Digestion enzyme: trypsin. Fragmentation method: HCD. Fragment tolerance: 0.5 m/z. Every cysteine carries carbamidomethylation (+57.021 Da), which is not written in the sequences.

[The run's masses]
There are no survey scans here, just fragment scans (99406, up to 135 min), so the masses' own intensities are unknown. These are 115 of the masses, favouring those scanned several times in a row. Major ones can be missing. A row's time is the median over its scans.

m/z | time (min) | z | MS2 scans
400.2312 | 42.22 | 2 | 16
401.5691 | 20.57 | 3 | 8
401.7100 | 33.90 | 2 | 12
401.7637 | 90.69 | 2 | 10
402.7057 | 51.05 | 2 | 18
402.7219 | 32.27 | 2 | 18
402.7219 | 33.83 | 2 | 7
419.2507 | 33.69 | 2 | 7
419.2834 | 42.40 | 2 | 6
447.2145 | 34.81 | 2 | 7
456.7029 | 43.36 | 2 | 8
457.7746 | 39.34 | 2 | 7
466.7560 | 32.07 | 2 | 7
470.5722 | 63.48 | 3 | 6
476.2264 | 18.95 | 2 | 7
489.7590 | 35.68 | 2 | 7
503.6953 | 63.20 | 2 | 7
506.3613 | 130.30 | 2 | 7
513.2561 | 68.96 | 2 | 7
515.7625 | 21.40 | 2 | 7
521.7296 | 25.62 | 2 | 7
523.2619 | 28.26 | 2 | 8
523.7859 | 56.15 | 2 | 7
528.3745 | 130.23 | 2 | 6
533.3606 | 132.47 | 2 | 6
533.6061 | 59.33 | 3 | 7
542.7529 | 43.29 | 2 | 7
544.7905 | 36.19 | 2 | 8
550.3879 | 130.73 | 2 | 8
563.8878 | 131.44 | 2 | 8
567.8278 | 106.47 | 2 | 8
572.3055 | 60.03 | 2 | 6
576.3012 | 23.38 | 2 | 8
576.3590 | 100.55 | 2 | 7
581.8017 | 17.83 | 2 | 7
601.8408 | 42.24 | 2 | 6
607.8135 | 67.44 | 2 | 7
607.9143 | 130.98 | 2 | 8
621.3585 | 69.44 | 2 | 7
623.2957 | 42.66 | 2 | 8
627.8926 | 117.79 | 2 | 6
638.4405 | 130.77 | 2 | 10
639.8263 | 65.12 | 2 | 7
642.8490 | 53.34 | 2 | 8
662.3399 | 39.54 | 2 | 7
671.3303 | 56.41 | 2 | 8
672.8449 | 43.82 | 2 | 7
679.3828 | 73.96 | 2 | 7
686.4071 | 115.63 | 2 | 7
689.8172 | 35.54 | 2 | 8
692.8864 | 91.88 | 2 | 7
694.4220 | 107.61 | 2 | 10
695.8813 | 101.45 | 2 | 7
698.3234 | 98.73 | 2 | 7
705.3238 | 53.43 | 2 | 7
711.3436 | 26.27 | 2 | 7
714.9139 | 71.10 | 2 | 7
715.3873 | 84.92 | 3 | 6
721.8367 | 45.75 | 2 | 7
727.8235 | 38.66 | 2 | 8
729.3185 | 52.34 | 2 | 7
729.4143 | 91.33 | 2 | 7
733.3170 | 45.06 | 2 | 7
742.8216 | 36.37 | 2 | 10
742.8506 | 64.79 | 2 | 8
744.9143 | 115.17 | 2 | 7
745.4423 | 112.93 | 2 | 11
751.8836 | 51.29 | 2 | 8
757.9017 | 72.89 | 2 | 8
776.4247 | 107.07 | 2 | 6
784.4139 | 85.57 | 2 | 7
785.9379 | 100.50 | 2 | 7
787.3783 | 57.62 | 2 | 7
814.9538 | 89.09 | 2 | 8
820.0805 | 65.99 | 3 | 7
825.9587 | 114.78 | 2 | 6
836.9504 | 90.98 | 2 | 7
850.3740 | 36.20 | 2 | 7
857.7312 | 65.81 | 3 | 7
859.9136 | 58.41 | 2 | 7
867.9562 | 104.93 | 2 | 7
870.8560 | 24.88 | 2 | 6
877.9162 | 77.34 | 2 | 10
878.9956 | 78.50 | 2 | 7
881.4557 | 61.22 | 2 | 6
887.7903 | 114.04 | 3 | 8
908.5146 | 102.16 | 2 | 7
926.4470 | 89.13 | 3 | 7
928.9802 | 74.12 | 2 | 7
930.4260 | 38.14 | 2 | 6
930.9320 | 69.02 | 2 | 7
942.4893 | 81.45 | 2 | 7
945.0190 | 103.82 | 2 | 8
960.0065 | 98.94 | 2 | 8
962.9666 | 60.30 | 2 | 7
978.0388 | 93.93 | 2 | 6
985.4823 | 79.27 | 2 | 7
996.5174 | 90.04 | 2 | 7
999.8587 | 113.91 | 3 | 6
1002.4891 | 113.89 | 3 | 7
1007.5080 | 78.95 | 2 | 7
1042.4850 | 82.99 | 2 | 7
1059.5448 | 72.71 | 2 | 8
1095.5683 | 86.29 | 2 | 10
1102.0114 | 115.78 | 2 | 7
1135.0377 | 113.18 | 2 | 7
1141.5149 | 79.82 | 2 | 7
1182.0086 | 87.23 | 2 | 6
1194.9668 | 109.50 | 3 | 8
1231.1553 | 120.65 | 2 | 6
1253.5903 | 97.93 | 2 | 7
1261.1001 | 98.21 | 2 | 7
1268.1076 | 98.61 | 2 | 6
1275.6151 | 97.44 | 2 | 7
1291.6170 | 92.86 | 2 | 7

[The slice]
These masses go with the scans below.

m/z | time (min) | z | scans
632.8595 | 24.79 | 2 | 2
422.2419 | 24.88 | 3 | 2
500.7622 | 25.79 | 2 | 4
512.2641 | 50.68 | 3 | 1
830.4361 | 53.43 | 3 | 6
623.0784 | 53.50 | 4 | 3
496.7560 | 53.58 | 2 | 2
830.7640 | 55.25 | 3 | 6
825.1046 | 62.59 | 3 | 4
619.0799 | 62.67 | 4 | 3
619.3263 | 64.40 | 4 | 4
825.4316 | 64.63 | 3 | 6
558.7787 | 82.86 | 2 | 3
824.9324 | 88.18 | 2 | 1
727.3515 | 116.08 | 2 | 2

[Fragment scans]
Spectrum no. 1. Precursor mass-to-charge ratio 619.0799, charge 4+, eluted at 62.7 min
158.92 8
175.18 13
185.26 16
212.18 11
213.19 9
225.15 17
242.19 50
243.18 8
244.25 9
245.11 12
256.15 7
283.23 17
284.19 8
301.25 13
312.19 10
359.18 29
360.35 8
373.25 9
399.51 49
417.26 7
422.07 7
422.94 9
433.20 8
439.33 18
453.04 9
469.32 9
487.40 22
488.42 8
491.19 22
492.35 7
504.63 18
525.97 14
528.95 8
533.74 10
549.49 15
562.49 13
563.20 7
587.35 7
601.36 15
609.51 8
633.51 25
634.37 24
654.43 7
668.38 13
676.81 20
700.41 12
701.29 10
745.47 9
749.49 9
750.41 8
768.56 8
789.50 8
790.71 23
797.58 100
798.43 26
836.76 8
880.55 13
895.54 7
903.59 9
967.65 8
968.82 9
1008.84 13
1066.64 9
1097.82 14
Ion assignments: 175.18 = y(1) +R; 359.18 = y(3) +PS; 487.40 = y(4) +K; 700.41 = y(6) +NV; 797.58 = y(7) +P; 399.51 = y(7)^2+; 549.49 = y(10)^2+ +NGE; 633.51 = y(12)^2+ +PA; 422.94 = y(12)^3+; 676.81 = y(13)^2+ +S; 242.19 = b(2) +IQ; 373.25 = b(3) +M; 895.54 = b(8); 225.15 = b(2)-17; 244.25 = y(2)-18 or y(4)^2+; 469.32 = b(4)-17 or y(4)-18; 1097.82 = b(21)-18^2+ or y(10); 360.35 = y(3) iso1; 488.42 = y(4) iso1; 798.43 = y(7) iso1
ID: IQMLASHNLLSPANGEPNVKPSR - 99%

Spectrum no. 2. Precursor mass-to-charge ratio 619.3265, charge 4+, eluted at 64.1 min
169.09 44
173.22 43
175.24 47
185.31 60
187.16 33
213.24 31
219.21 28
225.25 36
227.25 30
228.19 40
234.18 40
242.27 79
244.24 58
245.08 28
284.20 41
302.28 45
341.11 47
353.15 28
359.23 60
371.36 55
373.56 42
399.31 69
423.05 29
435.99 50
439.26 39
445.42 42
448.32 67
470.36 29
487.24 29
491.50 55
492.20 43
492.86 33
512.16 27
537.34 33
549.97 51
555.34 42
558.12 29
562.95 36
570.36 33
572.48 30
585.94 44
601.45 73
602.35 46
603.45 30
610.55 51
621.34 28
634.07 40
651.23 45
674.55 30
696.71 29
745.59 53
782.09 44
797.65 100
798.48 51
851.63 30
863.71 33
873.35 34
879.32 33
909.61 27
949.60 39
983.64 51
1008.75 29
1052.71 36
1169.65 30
Relative to scan 1, this peptide measures about 0.99 Da heavier. Recurring here: scan 1's b(2), y(1), y(3), y(4), y(7) and y(12)^3+.
Ion assignments: 175.24 = y(1) +R; 359.23 = y(3) +PS; 487.24 = y(4) +K; 797.65 = y(7) +PNV; 983.64 = y(9) +GE; 1169.65 = y(11) +AN(deam); 634.07 = y(12)^2+ +P; 423.05 = y(12)^3+; 242.27 = b(2) +IQ; 448.32 = b(8)^2+; 1008.75 = b(9) +L; 470.36 = y(4)-17; 909.61 = y(8)-17; 798.48 = y(7) iso1
ID: IQMLASHNLLSPAN(deam)GEPNVKPSR - 90%

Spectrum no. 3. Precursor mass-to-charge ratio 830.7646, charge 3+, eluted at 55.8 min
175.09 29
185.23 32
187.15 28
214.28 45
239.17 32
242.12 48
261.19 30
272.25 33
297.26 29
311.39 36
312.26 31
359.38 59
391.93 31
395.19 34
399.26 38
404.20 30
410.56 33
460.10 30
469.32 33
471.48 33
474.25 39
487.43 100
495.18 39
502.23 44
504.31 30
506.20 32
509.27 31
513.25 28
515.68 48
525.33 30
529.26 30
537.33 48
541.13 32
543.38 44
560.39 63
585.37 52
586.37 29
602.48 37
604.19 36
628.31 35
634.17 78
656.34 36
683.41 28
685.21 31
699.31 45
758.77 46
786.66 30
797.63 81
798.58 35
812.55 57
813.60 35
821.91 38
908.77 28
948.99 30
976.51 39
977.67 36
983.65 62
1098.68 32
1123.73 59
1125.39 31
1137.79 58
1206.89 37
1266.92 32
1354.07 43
Relative to scan 2, this peptide measures about 16.00 Da heavier. Recurring here: scan 2's y(1), y(3), y(4), y(7), y(9) and y(12)^2+.
Ion assignments: 175.09 = y(1) +R; 359.38 = y(3) +PS; 487.43 = y(4) +K; 797.63 = y(7) +PNV; 983.65 = y(9) +GE; 1098.68 = y(10) +N(deam); 585.37 = y(11)^2+ +A; 1266.92 = y(12) +P; 634.17 = y(12)^2+; 1125.39 = y(21)^2+; 513.25 = b(9)^2+; 1137.79 = b(10) +L; 683.41 = y(6)-17; 908.77 = y(8)-18; 214.28 = a(2); 798.58 = y(7) iso1
ID: IQM(ox)LASHNLLSPAN(deam)GEPNVKPSR - 95%

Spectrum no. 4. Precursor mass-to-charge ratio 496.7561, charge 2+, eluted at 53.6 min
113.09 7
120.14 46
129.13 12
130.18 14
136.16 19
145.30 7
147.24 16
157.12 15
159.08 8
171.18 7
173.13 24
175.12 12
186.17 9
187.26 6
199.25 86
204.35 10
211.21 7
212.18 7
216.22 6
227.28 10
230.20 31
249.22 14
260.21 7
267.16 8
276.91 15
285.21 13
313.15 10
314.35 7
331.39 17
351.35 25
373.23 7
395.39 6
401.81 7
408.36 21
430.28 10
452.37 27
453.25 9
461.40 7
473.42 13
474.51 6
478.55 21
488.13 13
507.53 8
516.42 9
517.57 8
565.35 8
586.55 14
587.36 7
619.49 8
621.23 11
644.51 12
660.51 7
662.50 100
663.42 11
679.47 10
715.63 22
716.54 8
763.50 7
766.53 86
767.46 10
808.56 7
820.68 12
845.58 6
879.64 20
Ion assignments: 147.24 = y(1) +K; 351.35 = y(3) +GF; 452.37 = y(4) +T; 565.35 = y(5) +L; 662.50 = y(6) +P; 763.50 = y(7) +T; 820.68 = y(8) +G; 173.13 = b(2) +DG; 230.20 = b(3) +G; 331.39 = b(4) +T; 129.13 = y(1)-18; 130.18 = y(1)-17; 644.51 = y(6)-18; 401.81 = y(8)-18^2+; 212.18 = b(3)-18; 313.15 = b(4)-18; 145.30 = a(2); 488.13 = precursor-18^2+; 120.14 = immonium F; 453.25 = y(4) iso1; 663.42 = y(6) iso1
ID: DGGTPLTGFK - 99%

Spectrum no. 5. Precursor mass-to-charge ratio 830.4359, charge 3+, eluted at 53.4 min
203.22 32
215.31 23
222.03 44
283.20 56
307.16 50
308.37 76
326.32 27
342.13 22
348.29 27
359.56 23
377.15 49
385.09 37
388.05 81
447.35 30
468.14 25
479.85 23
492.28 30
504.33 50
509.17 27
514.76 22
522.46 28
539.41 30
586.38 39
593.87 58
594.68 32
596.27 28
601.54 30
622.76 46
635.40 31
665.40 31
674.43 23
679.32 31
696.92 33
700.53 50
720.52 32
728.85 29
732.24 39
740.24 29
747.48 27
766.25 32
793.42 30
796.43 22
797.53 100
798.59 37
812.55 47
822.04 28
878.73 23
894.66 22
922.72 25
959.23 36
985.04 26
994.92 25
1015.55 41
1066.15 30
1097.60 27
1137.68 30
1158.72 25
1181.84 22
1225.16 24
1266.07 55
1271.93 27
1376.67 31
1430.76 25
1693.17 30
Ion assignments: 586.38 = y(5); 700.53 = y(6) +N; 492.28 = y(9)^2+ +GEP; 1097.60 = y(10) +N; 959.23 = y(18)^2+; 994.92 = y(19)^2+ +A; 1137.68 = b(10); 696.92 = b(13)^2+ +SPA; 1066.15 = b(20)^2+; 797.53 = y(7) or b(7)
ID: IQM(ox)LASHNLLSPANGEPNVKPSR - 99%

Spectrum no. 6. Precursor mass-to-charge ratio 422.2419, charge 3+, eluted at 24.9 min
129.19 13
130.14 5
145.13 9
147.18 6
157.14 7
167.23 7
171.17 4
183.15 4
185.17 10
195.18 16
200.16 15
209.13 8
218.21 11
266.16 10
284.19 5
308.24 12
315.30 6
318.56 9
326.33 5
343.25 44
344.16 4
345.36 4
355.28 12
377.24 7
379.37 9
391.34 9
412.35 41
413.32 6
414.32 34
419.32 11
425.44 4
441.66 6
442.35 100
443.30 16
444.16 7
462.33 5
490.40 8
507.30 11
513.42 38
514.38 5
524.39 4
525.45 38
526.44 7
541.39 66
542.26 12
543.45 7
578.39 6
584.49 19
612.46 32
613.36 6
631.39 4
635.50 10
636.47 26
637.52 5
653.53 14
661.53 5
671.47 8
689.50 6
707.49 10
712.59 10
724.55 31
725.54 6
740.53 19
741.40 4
Ion assignments: 147.18 = y(1) +K; 218.21 = y(2) +A; 355.28 = y(3) +H; 412.35 = y(4) +G; 525.45 = y(5) +I; 653.53 = y(6) +Q; 724.55 = y(7) +A; 343.25 = b(3) +RGE; 442.35 = b(4) +V; 541.39 = b(5) +V; 612.46 = b(6) +A; 740.53 = b(7) +Q; 636.47 = y(6)-17; 707.49 = y(7)-17; 326.33 = b(3)-17; 315.30 = a(3); 414.32 = a(4); 513.42 = a(5); 129.19 = a(1) or y(1)-18; 413.32 = y(4) iso1; 443.30 = b(4) iso1; 542.26 = b(5) iso1; 613.36 = b(6) iso1; 637.52 = y(6)-17 iso1; 725.54 = y(7) iso1; 741.40 = b(7) iso1
ID: RGEVVAQIGHAK - 99%

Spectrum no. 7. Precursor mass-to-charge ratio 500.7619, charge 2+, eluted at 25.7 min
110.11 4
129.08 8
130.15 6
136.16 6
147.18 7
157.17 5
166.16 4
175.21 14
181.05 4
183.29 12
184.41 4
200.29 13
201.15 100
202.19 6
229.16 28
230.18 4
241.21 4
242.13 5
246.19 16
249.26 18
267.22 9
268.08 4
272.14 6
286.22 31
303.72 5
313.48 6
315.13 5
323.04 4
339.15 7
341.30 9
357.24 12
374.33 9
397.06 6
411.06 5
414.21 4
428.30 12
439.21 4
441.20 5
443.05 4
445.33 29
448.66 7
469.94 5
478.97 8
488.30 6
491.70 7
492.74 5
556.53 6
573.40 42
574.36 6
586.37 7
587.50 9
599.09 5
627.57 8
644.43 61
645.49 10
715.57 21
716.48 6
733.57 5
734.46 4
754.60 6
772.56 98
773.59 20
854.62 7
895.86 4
Ion assignments: 175.21 = y(1) +R; 246.19 = y(2) +A; 374.33 = y(3) +Q; 445.33 = y(4) +A; 573.40 = y(5) +Q; 644.43 = y(6) +A; 715.57 = y(7) +A; 772.56 = y(8) +G; 229.16 = b(2) +DL; 286.22 = b(3) +G; 357.24 = b(4) +A; 428.30 = b(5) +A; 157.17 = y(1)-18; 339.15 = b(4)-18; 201.15 = a(2); 574.36 = y(5) iso1; 645.49 = y(6) iso1; 716.48 = y(7) iso1; 773.59 = y(8) iso1
ID: DLGAAQAQAR - 99%

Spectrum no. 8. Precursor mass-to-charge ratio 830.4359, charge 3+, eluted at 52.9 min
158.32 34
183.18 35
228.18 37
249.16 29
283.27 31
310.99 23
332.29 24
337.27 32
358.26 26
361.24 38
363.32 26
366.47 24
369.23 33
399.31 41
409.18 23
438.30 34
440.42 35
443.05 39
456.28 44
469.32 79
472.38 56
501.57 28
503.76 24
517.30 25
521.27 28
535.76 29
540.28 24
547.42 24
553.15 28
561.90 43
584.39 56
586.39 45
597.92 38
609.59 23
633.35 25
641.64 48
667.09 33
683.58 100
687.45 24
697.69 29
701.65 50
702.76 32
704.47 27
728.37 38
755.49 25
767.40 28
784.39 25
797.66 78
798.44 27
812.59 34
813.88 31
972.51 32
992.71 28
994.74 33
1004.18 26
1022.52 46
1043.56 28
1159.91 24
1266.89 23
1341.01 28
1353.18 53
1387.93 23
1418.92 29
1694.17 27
Ion assignments: 586.39 = y(5); 797.66 = y(7) +PN; 633.35 = y(12)^2+; 994.74 = y(19)^2+; 456.28 = b(8)^2+; 361.24 = a(3); 399.31 = b(7)^2+ or y(7)^2+
ID: IQM(ox)LASHNLLSPANGEPNVKPSR - 90%

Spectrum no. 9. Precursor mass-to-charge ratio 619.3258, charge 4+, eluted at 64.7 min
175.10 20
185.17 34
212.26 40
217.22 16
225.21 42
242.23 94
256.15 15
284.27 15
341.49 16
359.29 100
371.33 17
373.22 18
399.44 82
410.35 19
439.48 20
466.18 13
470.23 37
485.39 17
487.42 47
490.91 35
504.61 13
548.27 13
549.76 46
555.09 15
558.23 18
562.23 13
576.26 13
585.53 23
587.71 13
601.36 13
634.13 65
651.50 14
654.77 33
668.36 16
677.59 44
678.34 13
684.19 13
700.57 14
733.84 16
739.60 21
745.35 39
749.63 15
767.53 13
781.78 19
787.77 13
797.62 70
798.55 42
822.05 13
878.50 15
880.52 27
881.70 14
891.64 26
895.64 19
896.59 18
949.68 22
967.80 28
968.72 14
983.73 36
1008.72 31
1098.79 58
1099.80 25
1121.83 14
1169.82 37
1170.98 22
The same precursor as scan 2. The peaks in common include scan 2's b(9), y(1), y(3), y(4), y(7), y(9), y(11) and y(12)^2+.
Ion assignments: 175.10 = y(1) +R; 359.29 = y(3) +PS; 487.42 = y(4) +K; 700.57 = y(6) +NV; 797.62 = y(7) +P; 399.44 = y(7)^2+; 983.73 = y(9) +GE; 1098.79 = y(10) +N(deam); 1169.82 = y(11) +A; 585.53 = y(11)^2+; 634.13 = y(12)^2+ +P; 677.59 = y(13)^2+ +S; 745.35 = y(21)^3+; 242.23 = b(2) +IQ; 373.22 = b(3) +M; 895.64 = b(8); 1008.72 = b(9) +L; 1121.83 = b(10) +L; 878.50 = b(8)-17; 798.55 = y(7) iso1; 1099.80 = y(10) iso1; 1170.98 = y(11) iso1
ID: IQMLASHNLLSPAN(deam)GEPNVKPSR - 90%

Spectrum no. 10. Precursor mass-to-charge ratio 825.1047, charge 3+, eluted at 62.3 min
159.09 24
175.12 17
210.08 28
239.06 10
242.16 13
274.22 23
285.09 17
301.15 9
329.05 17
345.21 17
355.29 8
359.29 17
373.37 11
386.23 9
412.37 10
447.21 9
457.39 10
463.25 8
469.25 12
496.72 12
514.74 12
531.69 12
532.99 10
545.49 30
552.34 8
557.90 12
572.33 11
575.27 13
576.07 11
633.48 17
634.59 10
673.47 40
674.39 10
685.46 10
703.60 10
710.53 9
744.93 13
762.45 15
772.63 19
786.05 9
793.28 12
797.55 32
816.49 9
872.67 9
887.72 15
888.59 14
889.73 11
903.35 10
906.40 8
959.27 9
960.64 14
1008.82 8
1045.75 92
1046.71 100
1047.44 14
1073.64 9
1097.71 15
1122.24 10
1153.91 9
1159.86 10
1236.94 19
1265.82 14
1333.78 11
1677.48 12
The same neutral mass as scan 1, in a different charge state and at about the same time. The peaks in common include scan 1's b(2), b(3), y(1), y(3), y(7) and y(12)^2+.
Ion assignments: 175.12 = y(1) +R; 359.29 = y(3) +PS; 797.55 = y(7); 1097.71 = y(10) +NGE; 1265.82 = y(12) +PA; 633.48 = y(12)^2+; 959.27 = y(18)^2+; 744.93 = y(21)^3+ +MLA; 242.16 = b(2) +IQ; 373.37 = b(3) +M; 887.72 = b(17)^2+; 906.40 = y(17)-18^2+; 355.29 = b(3)-18; 345.21 = a(3); 469.25 = b(4)-17 or y(4)-18
ID: IQMLASHNLLSPANGEPNVKPSR - 90%

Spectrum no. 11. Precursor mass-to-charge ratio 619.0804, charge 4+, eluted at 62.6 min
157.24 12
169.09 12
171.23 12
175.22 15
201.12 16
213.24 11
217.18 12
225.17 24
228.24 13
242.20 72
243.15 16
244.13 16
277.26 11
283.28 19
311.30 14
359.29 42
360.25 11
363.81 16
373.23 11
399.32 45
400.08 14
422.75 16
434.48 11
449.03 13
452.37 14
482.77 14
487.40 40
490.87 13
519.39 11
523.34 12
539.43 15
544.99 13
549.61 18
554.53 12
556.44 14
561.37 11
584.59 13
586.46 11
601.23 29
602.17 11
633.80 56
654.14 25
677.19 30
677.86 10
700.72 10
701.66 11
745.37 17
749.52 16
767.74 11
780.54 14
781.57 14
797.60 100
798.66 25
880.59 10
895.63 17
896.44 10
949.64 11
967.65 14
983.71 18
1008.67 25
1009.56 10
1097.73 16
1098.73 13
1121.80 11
The same neutral mass as scan 10, at another charge and at about the same time. The peaks in common include that scan's b(2), b(3), y(1), y(3), y(7), y(10) and y(12)^2+.
Ion assignments: 175.22 = y(1) +R; 359.29 = y(3) +PS; 487.40 = y(4) +K; 586.46 = y(5) +V; 797.60 = y(7) +PN; 399.32 = y(7)^2+; 983.71 = y(9) +GE; 1097.73 = y(10) +N; 549.61 = y(10)^2+; 633.80 = y(12)^2+ +PA; 677.19 = y(13)^2+ +S; 242.20 = b(2) +IQ; 373.23 = b(3) +M; 895.63 = b(8); 1008.67 = b(9) +L; 1121.80 = b(10) +L; 157.24 = y(1)-18; 780.54 = y(7)-17; 539.43 = b(5)-18; 360.25 = y(3) iso1; 798.66 = y(7) iso1; 896.44 = b(8) iso1; 1009.56 = b(9) iso1; 1098.73 = y(10) iso1
ID: IQMLASHNLLSPANGEPNVKPSR - 99%

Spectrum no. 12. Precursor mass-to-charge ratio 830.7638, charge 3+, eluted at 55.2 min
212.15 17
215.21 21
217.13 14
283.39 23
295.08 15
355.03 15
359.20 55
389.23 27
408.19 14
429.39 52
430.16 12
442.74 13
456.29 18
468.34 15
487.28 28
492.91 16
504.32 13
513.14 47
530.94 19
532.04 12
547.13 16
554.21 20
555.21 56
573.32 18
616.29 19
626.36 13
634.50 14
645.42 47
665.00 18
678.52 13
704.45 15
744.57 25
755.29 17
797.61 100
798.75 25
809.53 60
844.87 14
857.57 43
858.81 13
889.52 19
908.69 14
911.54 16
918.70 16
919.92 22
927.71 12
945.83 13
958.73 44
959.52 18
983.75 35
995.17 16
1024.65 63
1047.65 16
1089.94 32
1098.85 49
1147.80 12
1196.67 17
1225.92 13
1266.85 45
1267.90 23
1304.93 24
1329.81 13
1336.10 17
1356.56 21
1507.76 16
The same precursor as scan 3. Recurring here: that scan's b(9)^2+, y(3), y(4), y(7), y(9), y(10) and y(12).
Ion assignments: 359.20 = y(3) +PSR; 487.28 = y(4) +K; 797.61 = y(7) +PNV; 983.75 = y(9) +GE; 1098.85 = y(10) +N(deam); 1266.85 = y(12) +PA; 995.17 = y(19)^2+; 389.23 = b(3) +IQM(ox); 573.32 = b(5) +LA; 911.54 = b(8) +SHN; 456.29 = b(8)^2+; 1024.65 = b(9) +L; 513.14 = b(9)^2+; 1507.76 = b(14); 908.69 = y(8)-18; 798.75 = y(7) iso1; 1267.90 = y(12) iso1
ID: IQM(ox)LASHNLLSPAN(deam)GEPNVKPSR - 95%

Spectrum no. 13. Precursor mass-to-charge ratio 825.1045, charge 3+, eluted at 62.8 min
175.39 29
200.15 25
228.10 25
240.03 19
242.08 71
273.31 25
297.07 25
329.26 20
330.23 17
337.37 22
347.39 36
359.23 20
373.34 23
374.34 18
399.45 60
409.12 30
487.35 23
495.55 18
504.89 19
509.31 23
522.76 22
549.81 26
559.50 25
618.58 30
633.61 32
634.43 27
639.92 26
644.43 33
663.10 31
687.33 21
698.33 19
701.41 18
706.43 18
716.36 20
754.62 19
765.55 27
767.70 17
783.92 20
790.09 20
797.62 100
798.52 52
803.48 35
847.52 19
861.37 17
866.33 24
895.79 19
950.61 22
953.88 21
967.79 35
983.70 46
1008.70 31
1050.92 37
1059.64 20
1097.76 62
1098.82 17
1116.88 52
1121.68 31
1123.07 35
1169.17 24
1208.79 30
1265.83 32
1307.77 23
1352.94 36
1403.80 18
The same precursor as scan 10. Recurring here: scan 10's b(3), y(1), y(3), y(7), y(10), y(12) and y(12)^2+.
Ion assignments: 175.39 = y(1) +R; 359.23 = y(3) +PS; 487.35 = y(4) +K; 797.62 = y(7) +PNV; 399.45 = y(7)^2+; 983.70 = y(9) +GE; 1097.76 = y(10) +N; 1265.83 = y(12) +PA; 633.61 = y(12)^2+; 1352.94 = y(13) +S; 790.09 = y(15)^2+ +LL; 639.92 = y(18)^3+ +SHN; 1050.92 = y(20)^2+ +LA; 701.41 = y(20)^3+; 1116.88 = y(21)^2+ +M; 373.34 = b(3) +IQM; 644.43 = b(6) +LAS; 1008.70 = b(9) +HNL; 504.89 = b(9)^2+; 1121.68 = b(10) +L; 1208.79 = b(11) +S; 765.55 = b(15)-18^2+; 798.52 = y(7) iso1; 1098.82 = y(10) iso1
ID: IQMLASHNLLSPANGEPNVKPSR - 99%

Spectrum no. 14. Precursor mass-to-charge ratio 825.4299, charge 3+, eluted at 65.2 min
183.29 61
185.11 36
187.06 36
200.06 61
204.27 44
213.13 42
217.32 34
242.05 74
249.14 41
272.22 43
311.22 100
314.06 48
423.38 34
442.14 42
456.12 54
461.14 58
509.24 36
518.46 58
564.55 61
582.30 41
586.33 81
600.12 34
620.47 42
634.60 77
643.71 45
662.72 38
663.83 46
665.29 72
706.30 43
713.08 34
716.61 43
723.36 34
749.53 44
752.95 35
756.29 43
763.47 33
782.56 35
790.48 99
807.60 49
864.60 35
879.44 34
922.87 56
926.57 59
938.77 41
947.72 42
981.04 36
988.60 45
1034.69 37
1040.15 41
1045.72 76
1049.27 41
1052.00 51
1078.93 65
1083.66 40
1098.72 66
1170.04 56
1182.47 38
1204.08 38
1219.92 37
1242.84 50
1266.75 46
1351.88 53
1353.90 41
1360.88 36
Ion assignments: none
ID: none found

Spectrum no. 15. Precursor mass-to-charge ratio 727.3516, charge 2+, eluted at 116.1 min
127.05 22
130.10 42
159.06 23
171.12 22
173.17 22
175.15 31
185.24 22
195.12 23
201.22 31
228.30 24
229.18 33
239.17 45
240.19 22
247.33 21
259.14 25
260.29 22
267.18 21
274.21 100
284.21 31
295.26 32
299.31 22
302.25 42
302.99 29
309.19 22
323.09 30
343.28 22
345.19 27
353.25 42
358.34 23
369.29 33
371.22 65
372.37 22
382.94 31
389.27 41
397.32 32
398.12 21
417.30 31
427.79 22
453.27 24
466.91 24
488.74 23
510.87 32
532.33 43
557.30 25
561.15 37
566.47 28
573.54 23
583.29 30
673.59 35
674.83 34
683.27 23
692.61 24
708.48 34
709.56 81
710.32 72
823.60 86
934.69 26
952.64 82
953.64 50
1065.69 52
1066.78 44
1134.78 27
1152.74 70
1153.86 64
Ion assignments: 175.15 = y(1) +R; 708.48 = y(6); 823.60 = y(7) +D; 952.64 = y(8) +E; 1065.69 = y(9) +L; 1152.74 = y(10) +S; 302.25 = b(2) +DW; 389.27 = b(3) +S; 1134.78 = y(10)-18; 284.21 = b(2)-18; 371.22 = b(3)-18; 274.21 = a(2); 372.37 = b(3)-18 iso1; 953.64 = y(8) iso1; 1066.78 = y(9) iso1; 1153.86 = y(10) iso1
ID: DWSLEDFTTALR - 99%

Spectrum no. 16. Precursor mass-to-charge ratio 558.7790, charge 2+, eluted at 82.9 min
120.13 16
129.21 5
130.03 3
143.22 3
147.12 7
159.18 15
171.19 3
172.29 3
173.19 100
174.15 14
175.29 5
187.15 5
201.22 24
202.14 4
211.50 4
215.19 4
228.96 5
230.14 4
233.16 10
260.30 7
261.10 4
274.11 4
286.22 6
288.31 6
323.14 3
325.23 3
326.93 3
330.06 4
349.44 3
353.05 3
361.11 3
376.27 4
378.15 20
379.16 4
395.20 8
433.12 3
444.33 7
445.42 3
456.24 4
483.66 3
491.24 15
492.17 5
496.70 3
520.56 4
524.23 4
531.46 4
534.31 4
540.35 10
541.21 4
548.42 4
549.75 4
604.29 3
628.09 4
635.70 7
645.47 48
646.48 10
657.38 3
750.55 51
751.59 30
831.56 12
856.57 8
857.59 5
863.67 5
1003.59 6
Ion assignments: 288.31 = y(2) +LR; 548.42 = y(4) +ME; 645.47 = y(5) +P; 831.56 = y(6) +W; 1003.59 = y(8) +GD; 171.19 = b(2) +LG; 286.22 = b(3) +D; 143.22 = a(2); 444.33 = a(4); 159.18 = immonium W; 646.48 = y(5) iso1
ID: LGDWPMELR - 90%

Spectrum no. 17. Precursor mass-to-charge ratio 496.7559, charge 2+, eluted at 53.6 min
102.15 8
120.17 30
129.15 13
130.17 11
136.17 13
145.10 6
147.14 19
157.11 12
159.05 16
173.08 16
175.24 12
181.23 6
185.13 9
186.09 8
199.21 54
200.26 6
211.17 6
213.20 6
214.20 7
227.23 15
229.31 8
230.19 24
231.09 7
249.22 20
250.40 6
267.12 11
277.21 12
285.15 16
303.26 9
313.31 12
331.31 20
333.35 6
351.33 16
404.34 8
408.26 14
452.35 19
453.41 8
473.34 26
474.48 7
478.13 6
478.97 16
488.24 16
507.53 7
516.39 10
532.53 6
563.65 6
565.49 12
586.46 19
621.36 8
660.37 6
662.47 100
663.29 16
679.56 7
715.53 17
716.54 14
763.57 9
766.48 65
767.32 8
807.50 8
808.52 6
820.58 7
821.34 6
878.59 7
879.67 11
The same precursor as scan 4 and at about the same time. Shared peaks include scan 4's b(4), y(1), y(3), y(4), y(5), y(6), y(7) and y(8).
Ion assignments: 147.14 = y(1) +K; 351.33 = y(3) +GF; 452.35 = y(4) +T; 565.49 = y(5) +L; 662.47 = y(6) +P; 763.57 = y(7) +T; 820.58 = y(8) +G; 173.08 = b(2) +DG; 230.19 = b(3) +G; 331.31 = b(4) +T; 129.15 = y(1)-18; 277.21 = y(2)-17; 333.35 = y(3)-18; 145.10 = a(2); 303.26 = a(4); 120.17 = immonium F; 663.29 = y(6) iso1
ID: DGGTPLTGFK - 99%

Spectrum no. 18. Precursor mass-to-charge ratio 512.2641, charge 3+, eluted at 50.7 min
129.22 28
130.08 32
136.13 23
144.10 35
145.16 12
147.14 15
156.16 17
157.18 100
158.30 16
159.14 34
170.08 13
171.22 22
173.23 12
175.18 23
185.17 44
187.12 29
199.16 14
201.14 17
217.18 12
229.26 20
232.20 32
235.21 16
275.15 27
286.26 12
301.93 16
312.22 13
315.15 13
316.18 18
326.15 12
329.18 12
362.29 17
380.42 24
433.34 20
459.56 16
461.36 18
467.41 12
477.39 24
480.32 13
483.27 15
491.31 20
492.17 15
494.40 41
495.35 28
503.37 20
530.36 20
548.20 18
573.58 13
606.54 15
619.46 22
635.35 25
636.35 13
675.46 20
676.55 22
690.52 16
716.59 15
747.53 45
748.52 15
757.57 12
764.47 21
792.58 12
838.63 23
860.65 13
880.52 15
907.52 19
Ion assignments: 147.14 = y(1) +K; 275.15 = y(3) +GA; 362.29 = y(4) +S; 433.34 = y(5) +A; 619.46 = y(6) +W; 690.52 = y(7) +A; 747.53 = y(8) +G; 860.65 = y(9) +L; 635.35 = y(13)^2+; 491.31 = b(5); 675.46 = b(7) +PS; 159.14 = immonium W; 748.52 = y(8) iso1
ID: AHGPQPSLGAWASGAK - 98%

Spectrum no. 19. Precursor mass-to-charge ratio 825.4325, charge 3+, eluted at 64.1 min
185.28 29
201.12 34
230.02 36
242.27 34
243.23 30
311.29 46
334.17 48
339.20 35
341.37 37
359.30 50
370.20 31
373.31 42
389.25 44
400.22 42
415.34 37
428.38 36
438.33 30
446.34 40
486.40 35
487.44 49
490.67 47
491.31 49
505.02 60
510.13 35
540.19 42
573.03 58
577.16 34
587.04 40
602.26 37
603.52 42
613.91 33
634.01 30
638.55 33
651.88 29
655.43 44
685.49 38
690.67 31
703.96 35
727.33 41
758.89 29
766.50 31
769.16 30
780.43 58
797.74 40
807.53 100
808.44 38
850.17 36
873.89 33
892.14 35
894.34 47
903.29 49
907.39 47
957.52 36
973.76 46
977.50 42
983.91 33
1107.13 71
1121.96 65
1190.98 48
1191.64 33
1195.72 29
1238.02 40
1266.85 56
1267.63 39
The same neutral mass as scan 2, at another charge and at about the same time. Shared peaks include that scan's b(2), y(3), y(4) and y(12)^2+.
Ion assignments: 359.30 = y(3) +PSR; 487.44 = y(4) +K; 1266.85 = y(12); 634.01 = y(12)^2+; 242.27 = b(2) +IQ; 373.31 = b(3) +M; 486.40 = b(4) +L; 505.02 = b(9)^2+; 1107.13 = b(21)^2+
ID: IQMLASHNLLSPAN(deam)GEPNVKPSR - 90%

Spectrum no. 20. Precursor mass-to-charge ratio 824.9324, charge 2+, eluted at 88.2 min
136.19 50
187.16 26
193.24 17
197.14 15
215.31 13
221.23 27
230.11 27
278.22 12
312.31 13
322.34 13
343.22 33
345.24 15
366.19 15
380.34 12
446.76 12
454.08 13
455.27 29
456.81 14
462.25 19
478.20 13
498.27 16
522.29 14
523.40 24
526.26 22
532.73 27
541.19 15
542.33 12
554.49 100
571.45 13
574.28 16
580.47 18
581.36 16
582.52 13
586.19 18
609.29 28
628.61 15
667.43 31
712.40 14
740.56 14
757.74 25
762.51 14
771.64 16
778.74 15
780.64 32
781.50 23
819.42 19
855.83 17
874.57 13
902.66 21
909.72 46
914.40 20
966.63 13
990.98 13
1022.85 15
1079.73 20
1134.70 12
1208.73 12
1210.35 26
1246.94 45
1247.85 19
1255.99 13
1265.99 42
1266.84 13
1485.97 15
Ion assignments: 343.22 = y(3) +PVK; 554.49 = y(5) +PN; 667.43 = y(6) +L; 780.64 = y(7) +L; 909.72 = y(8) +E; 1022.85 = y(9) +I; 1208.73 = y(11) +GE; 1265.99 = y(12) +G; 1485.97 = y(14) +GY; 221.23 = b(2) +YG; 498.27 = b(5) +YGG; 740.56 = b(7) +EI; 1134.70 = y(10)-17; 366.19 = b(3)-18; 609.29 = b(6)-18; 193.24 = a(2); 1266.84 = y(12) iso1
ID: YGYGGEIELLPNPVK - 99%

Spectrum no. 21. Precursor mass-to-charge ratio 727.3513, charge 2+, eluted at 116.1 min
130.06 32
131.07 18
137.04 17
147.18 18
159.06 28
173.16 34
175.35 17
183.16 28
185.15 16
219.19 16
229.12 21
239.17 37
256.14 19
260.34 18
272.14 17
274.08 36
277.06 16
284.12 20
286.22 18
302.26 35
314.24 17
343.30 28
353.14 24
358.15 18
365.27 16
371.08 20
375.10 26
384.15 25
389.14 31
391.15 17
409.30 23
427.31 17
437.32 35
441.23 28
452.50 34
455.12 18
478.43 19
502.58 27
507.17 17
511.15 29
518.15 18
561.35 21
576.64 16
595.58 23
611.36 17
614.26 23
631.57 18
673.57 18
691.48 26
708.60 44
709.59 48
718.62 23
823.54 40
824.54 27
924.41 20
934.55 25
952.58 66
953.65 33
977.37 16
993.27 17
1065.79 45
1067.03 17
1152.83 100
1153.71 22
Same precursor as scan 15 and at about the same time. Shared peaks include scan 15's b(2), b(3), y(1), y(6), y(7), y(8), y(9) and y(10).
Ion assignments: 175.35 = y(1) +R; 561.35 = y(5); 708.60 = y(6) +F; 823.54 = y(7) +D; 952.58 = y(8) +E; 1065.79 = y(9) +L; 1152.83 = y(10) +S; 302.26 = b(2) +DW; 389.14 = b(3) +S; 502.58 = b(4) +L; 631.57 = b(5) +E; 691.48 = y(6)-17; 934.55 = y(8)-18; 284.12 = b(2)-18; 274.08 = a(2); 718.62 = precursor-18^2+; 159.06 = immonium W; 824.54 = y(7) iso1; 953.65 = y(8) iso1; 1153.71 = y(10) iso1
ID: DWSLEDFTTALR - 99%

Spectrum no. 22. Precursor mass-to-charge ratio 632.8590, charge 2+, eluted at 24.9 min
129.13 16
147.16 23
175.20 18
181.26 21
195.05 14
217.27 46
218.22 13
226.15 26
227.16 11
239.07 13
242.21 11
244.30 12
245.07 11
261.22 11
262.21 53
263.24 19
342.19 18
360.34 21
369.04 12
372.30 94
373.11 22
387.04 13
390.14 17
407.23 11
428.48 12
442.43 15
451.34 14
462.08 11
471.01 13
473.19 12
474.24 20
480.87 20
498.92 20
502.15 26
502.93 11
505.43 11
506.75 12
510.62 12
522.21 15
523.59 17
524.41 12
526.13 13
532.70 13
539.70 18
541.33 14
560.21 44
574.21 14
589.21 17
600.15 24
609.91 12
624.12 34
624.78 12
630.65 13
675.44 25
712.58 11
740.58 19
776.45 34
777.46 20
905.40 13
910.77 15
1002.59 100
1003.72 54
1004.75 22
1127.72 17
Same neutral mass as scan 6, at another charge and at about the same time. Shared peaks include scan 6's b(4), b(5), b(7) and y(1).
Ion assignments: 147.16 = y(1) +K; 462.08 = y(9)^2+; 442.43 = b(4); 541.33 = b(5) +V; 740.58 = b(7) +AQ; 560.21 = b(11)^2+; 129.13 = a(1) or y(1)-18; 624.12 = precursor-18^2+
ID: RGEVVAQIGHAK - 90%

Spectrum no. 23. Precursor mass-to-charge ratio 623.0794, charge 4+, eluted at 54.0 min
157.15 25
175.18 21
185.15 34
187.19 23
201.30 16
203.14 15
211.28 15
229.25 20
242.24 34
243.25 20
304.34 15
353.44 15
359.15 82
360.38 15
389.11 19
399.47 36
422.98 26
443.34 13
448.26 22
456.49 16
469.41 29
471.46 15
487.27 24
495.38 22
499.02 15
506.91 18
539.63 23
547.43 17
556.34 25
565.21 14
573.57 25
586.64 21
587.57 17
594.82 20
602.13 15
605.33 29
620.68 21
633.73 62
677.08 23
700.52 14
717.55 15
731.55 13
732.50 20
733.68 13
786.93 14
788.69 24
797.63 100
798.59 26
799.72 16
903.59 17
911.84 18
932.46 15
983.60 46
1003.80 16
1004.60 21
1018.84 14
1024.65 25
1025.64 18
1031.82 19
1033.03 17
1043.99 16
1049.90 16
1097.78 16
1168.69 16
Same neutral mass as scan 5, in a different charge state. The peaks in common include scan 5's y(5), y(6) and y(10).
Ion assignments: 175.18 = y(1) +R; 359.15 = y(3) +PS; 487.27 = y(4) +K; 586.64 = y(5) +V; 700.52 = y(6) +N; 797.63 = y(7) +P; 983.60 = y(9) +GE; 1097.78 = y(10) +N; 1168.69 = y(11) +A; 633.73 = y(12)^2+ +P; 422.98 = y(12)^3+; 677.08 = y(13)^2+ +S; 242.24 = b(2) +IQ; 389.11 = b(3) +M(ox); 573.57 = b(5) +LA; 456.49 = b(8)^2+ +SHN; 1024.65 = b(9) +L; 157.15 = y(1)-18; 469.41 = y(4)-18; 556.34 = b(5)-17; 399.47 = b(7)^2+ or y(7)^2+; 798.59 = y(7) iso1; 1025.64 = b(9) iso1
ID: IQM(ox)LASHNLLSPANGEPNVKPSR - 99%

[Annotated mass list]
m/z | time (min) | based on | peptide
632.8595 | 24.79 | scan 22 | RGEVVAQIGHAK
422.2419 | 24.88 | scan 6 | RGEVVAQIGHAK
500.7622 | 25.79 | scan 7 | DLGAAQAQAR
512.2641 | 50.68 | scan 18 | AHGPQPSLGAWASGAK
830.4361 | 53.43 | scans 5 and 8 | IQM(ox)LASHNLLSPANGEPNVKPSR
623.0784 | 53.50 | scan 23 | IQM(ox)LASHNLLSPANGEPNVKPSR
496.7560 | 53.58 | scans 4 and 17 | DGGTPLTGFK
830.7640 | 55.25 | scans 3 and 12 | IQM(ox)LASHNLLSPAN(deam)GEPNVKPSR
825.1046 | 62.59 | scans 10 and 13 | IQMLASHNLLSPANGEPNVKPSR
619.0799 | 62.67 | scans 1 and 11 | IQMLASHNLLSPANGEPNVKPSR
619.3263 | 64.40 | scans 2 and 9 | IQMLASHNLLSPAN(deam)GEPNVKPSR
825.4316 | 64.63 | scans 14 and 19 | IQMLASHNLLSPAN(deam)GEPNVKPSR
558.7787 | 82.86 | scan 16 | LGDWPMELR
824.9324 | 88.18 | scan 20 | YGYGGEIELLPNPVK
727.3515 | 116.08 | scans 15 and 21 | DWSLEDFTTALR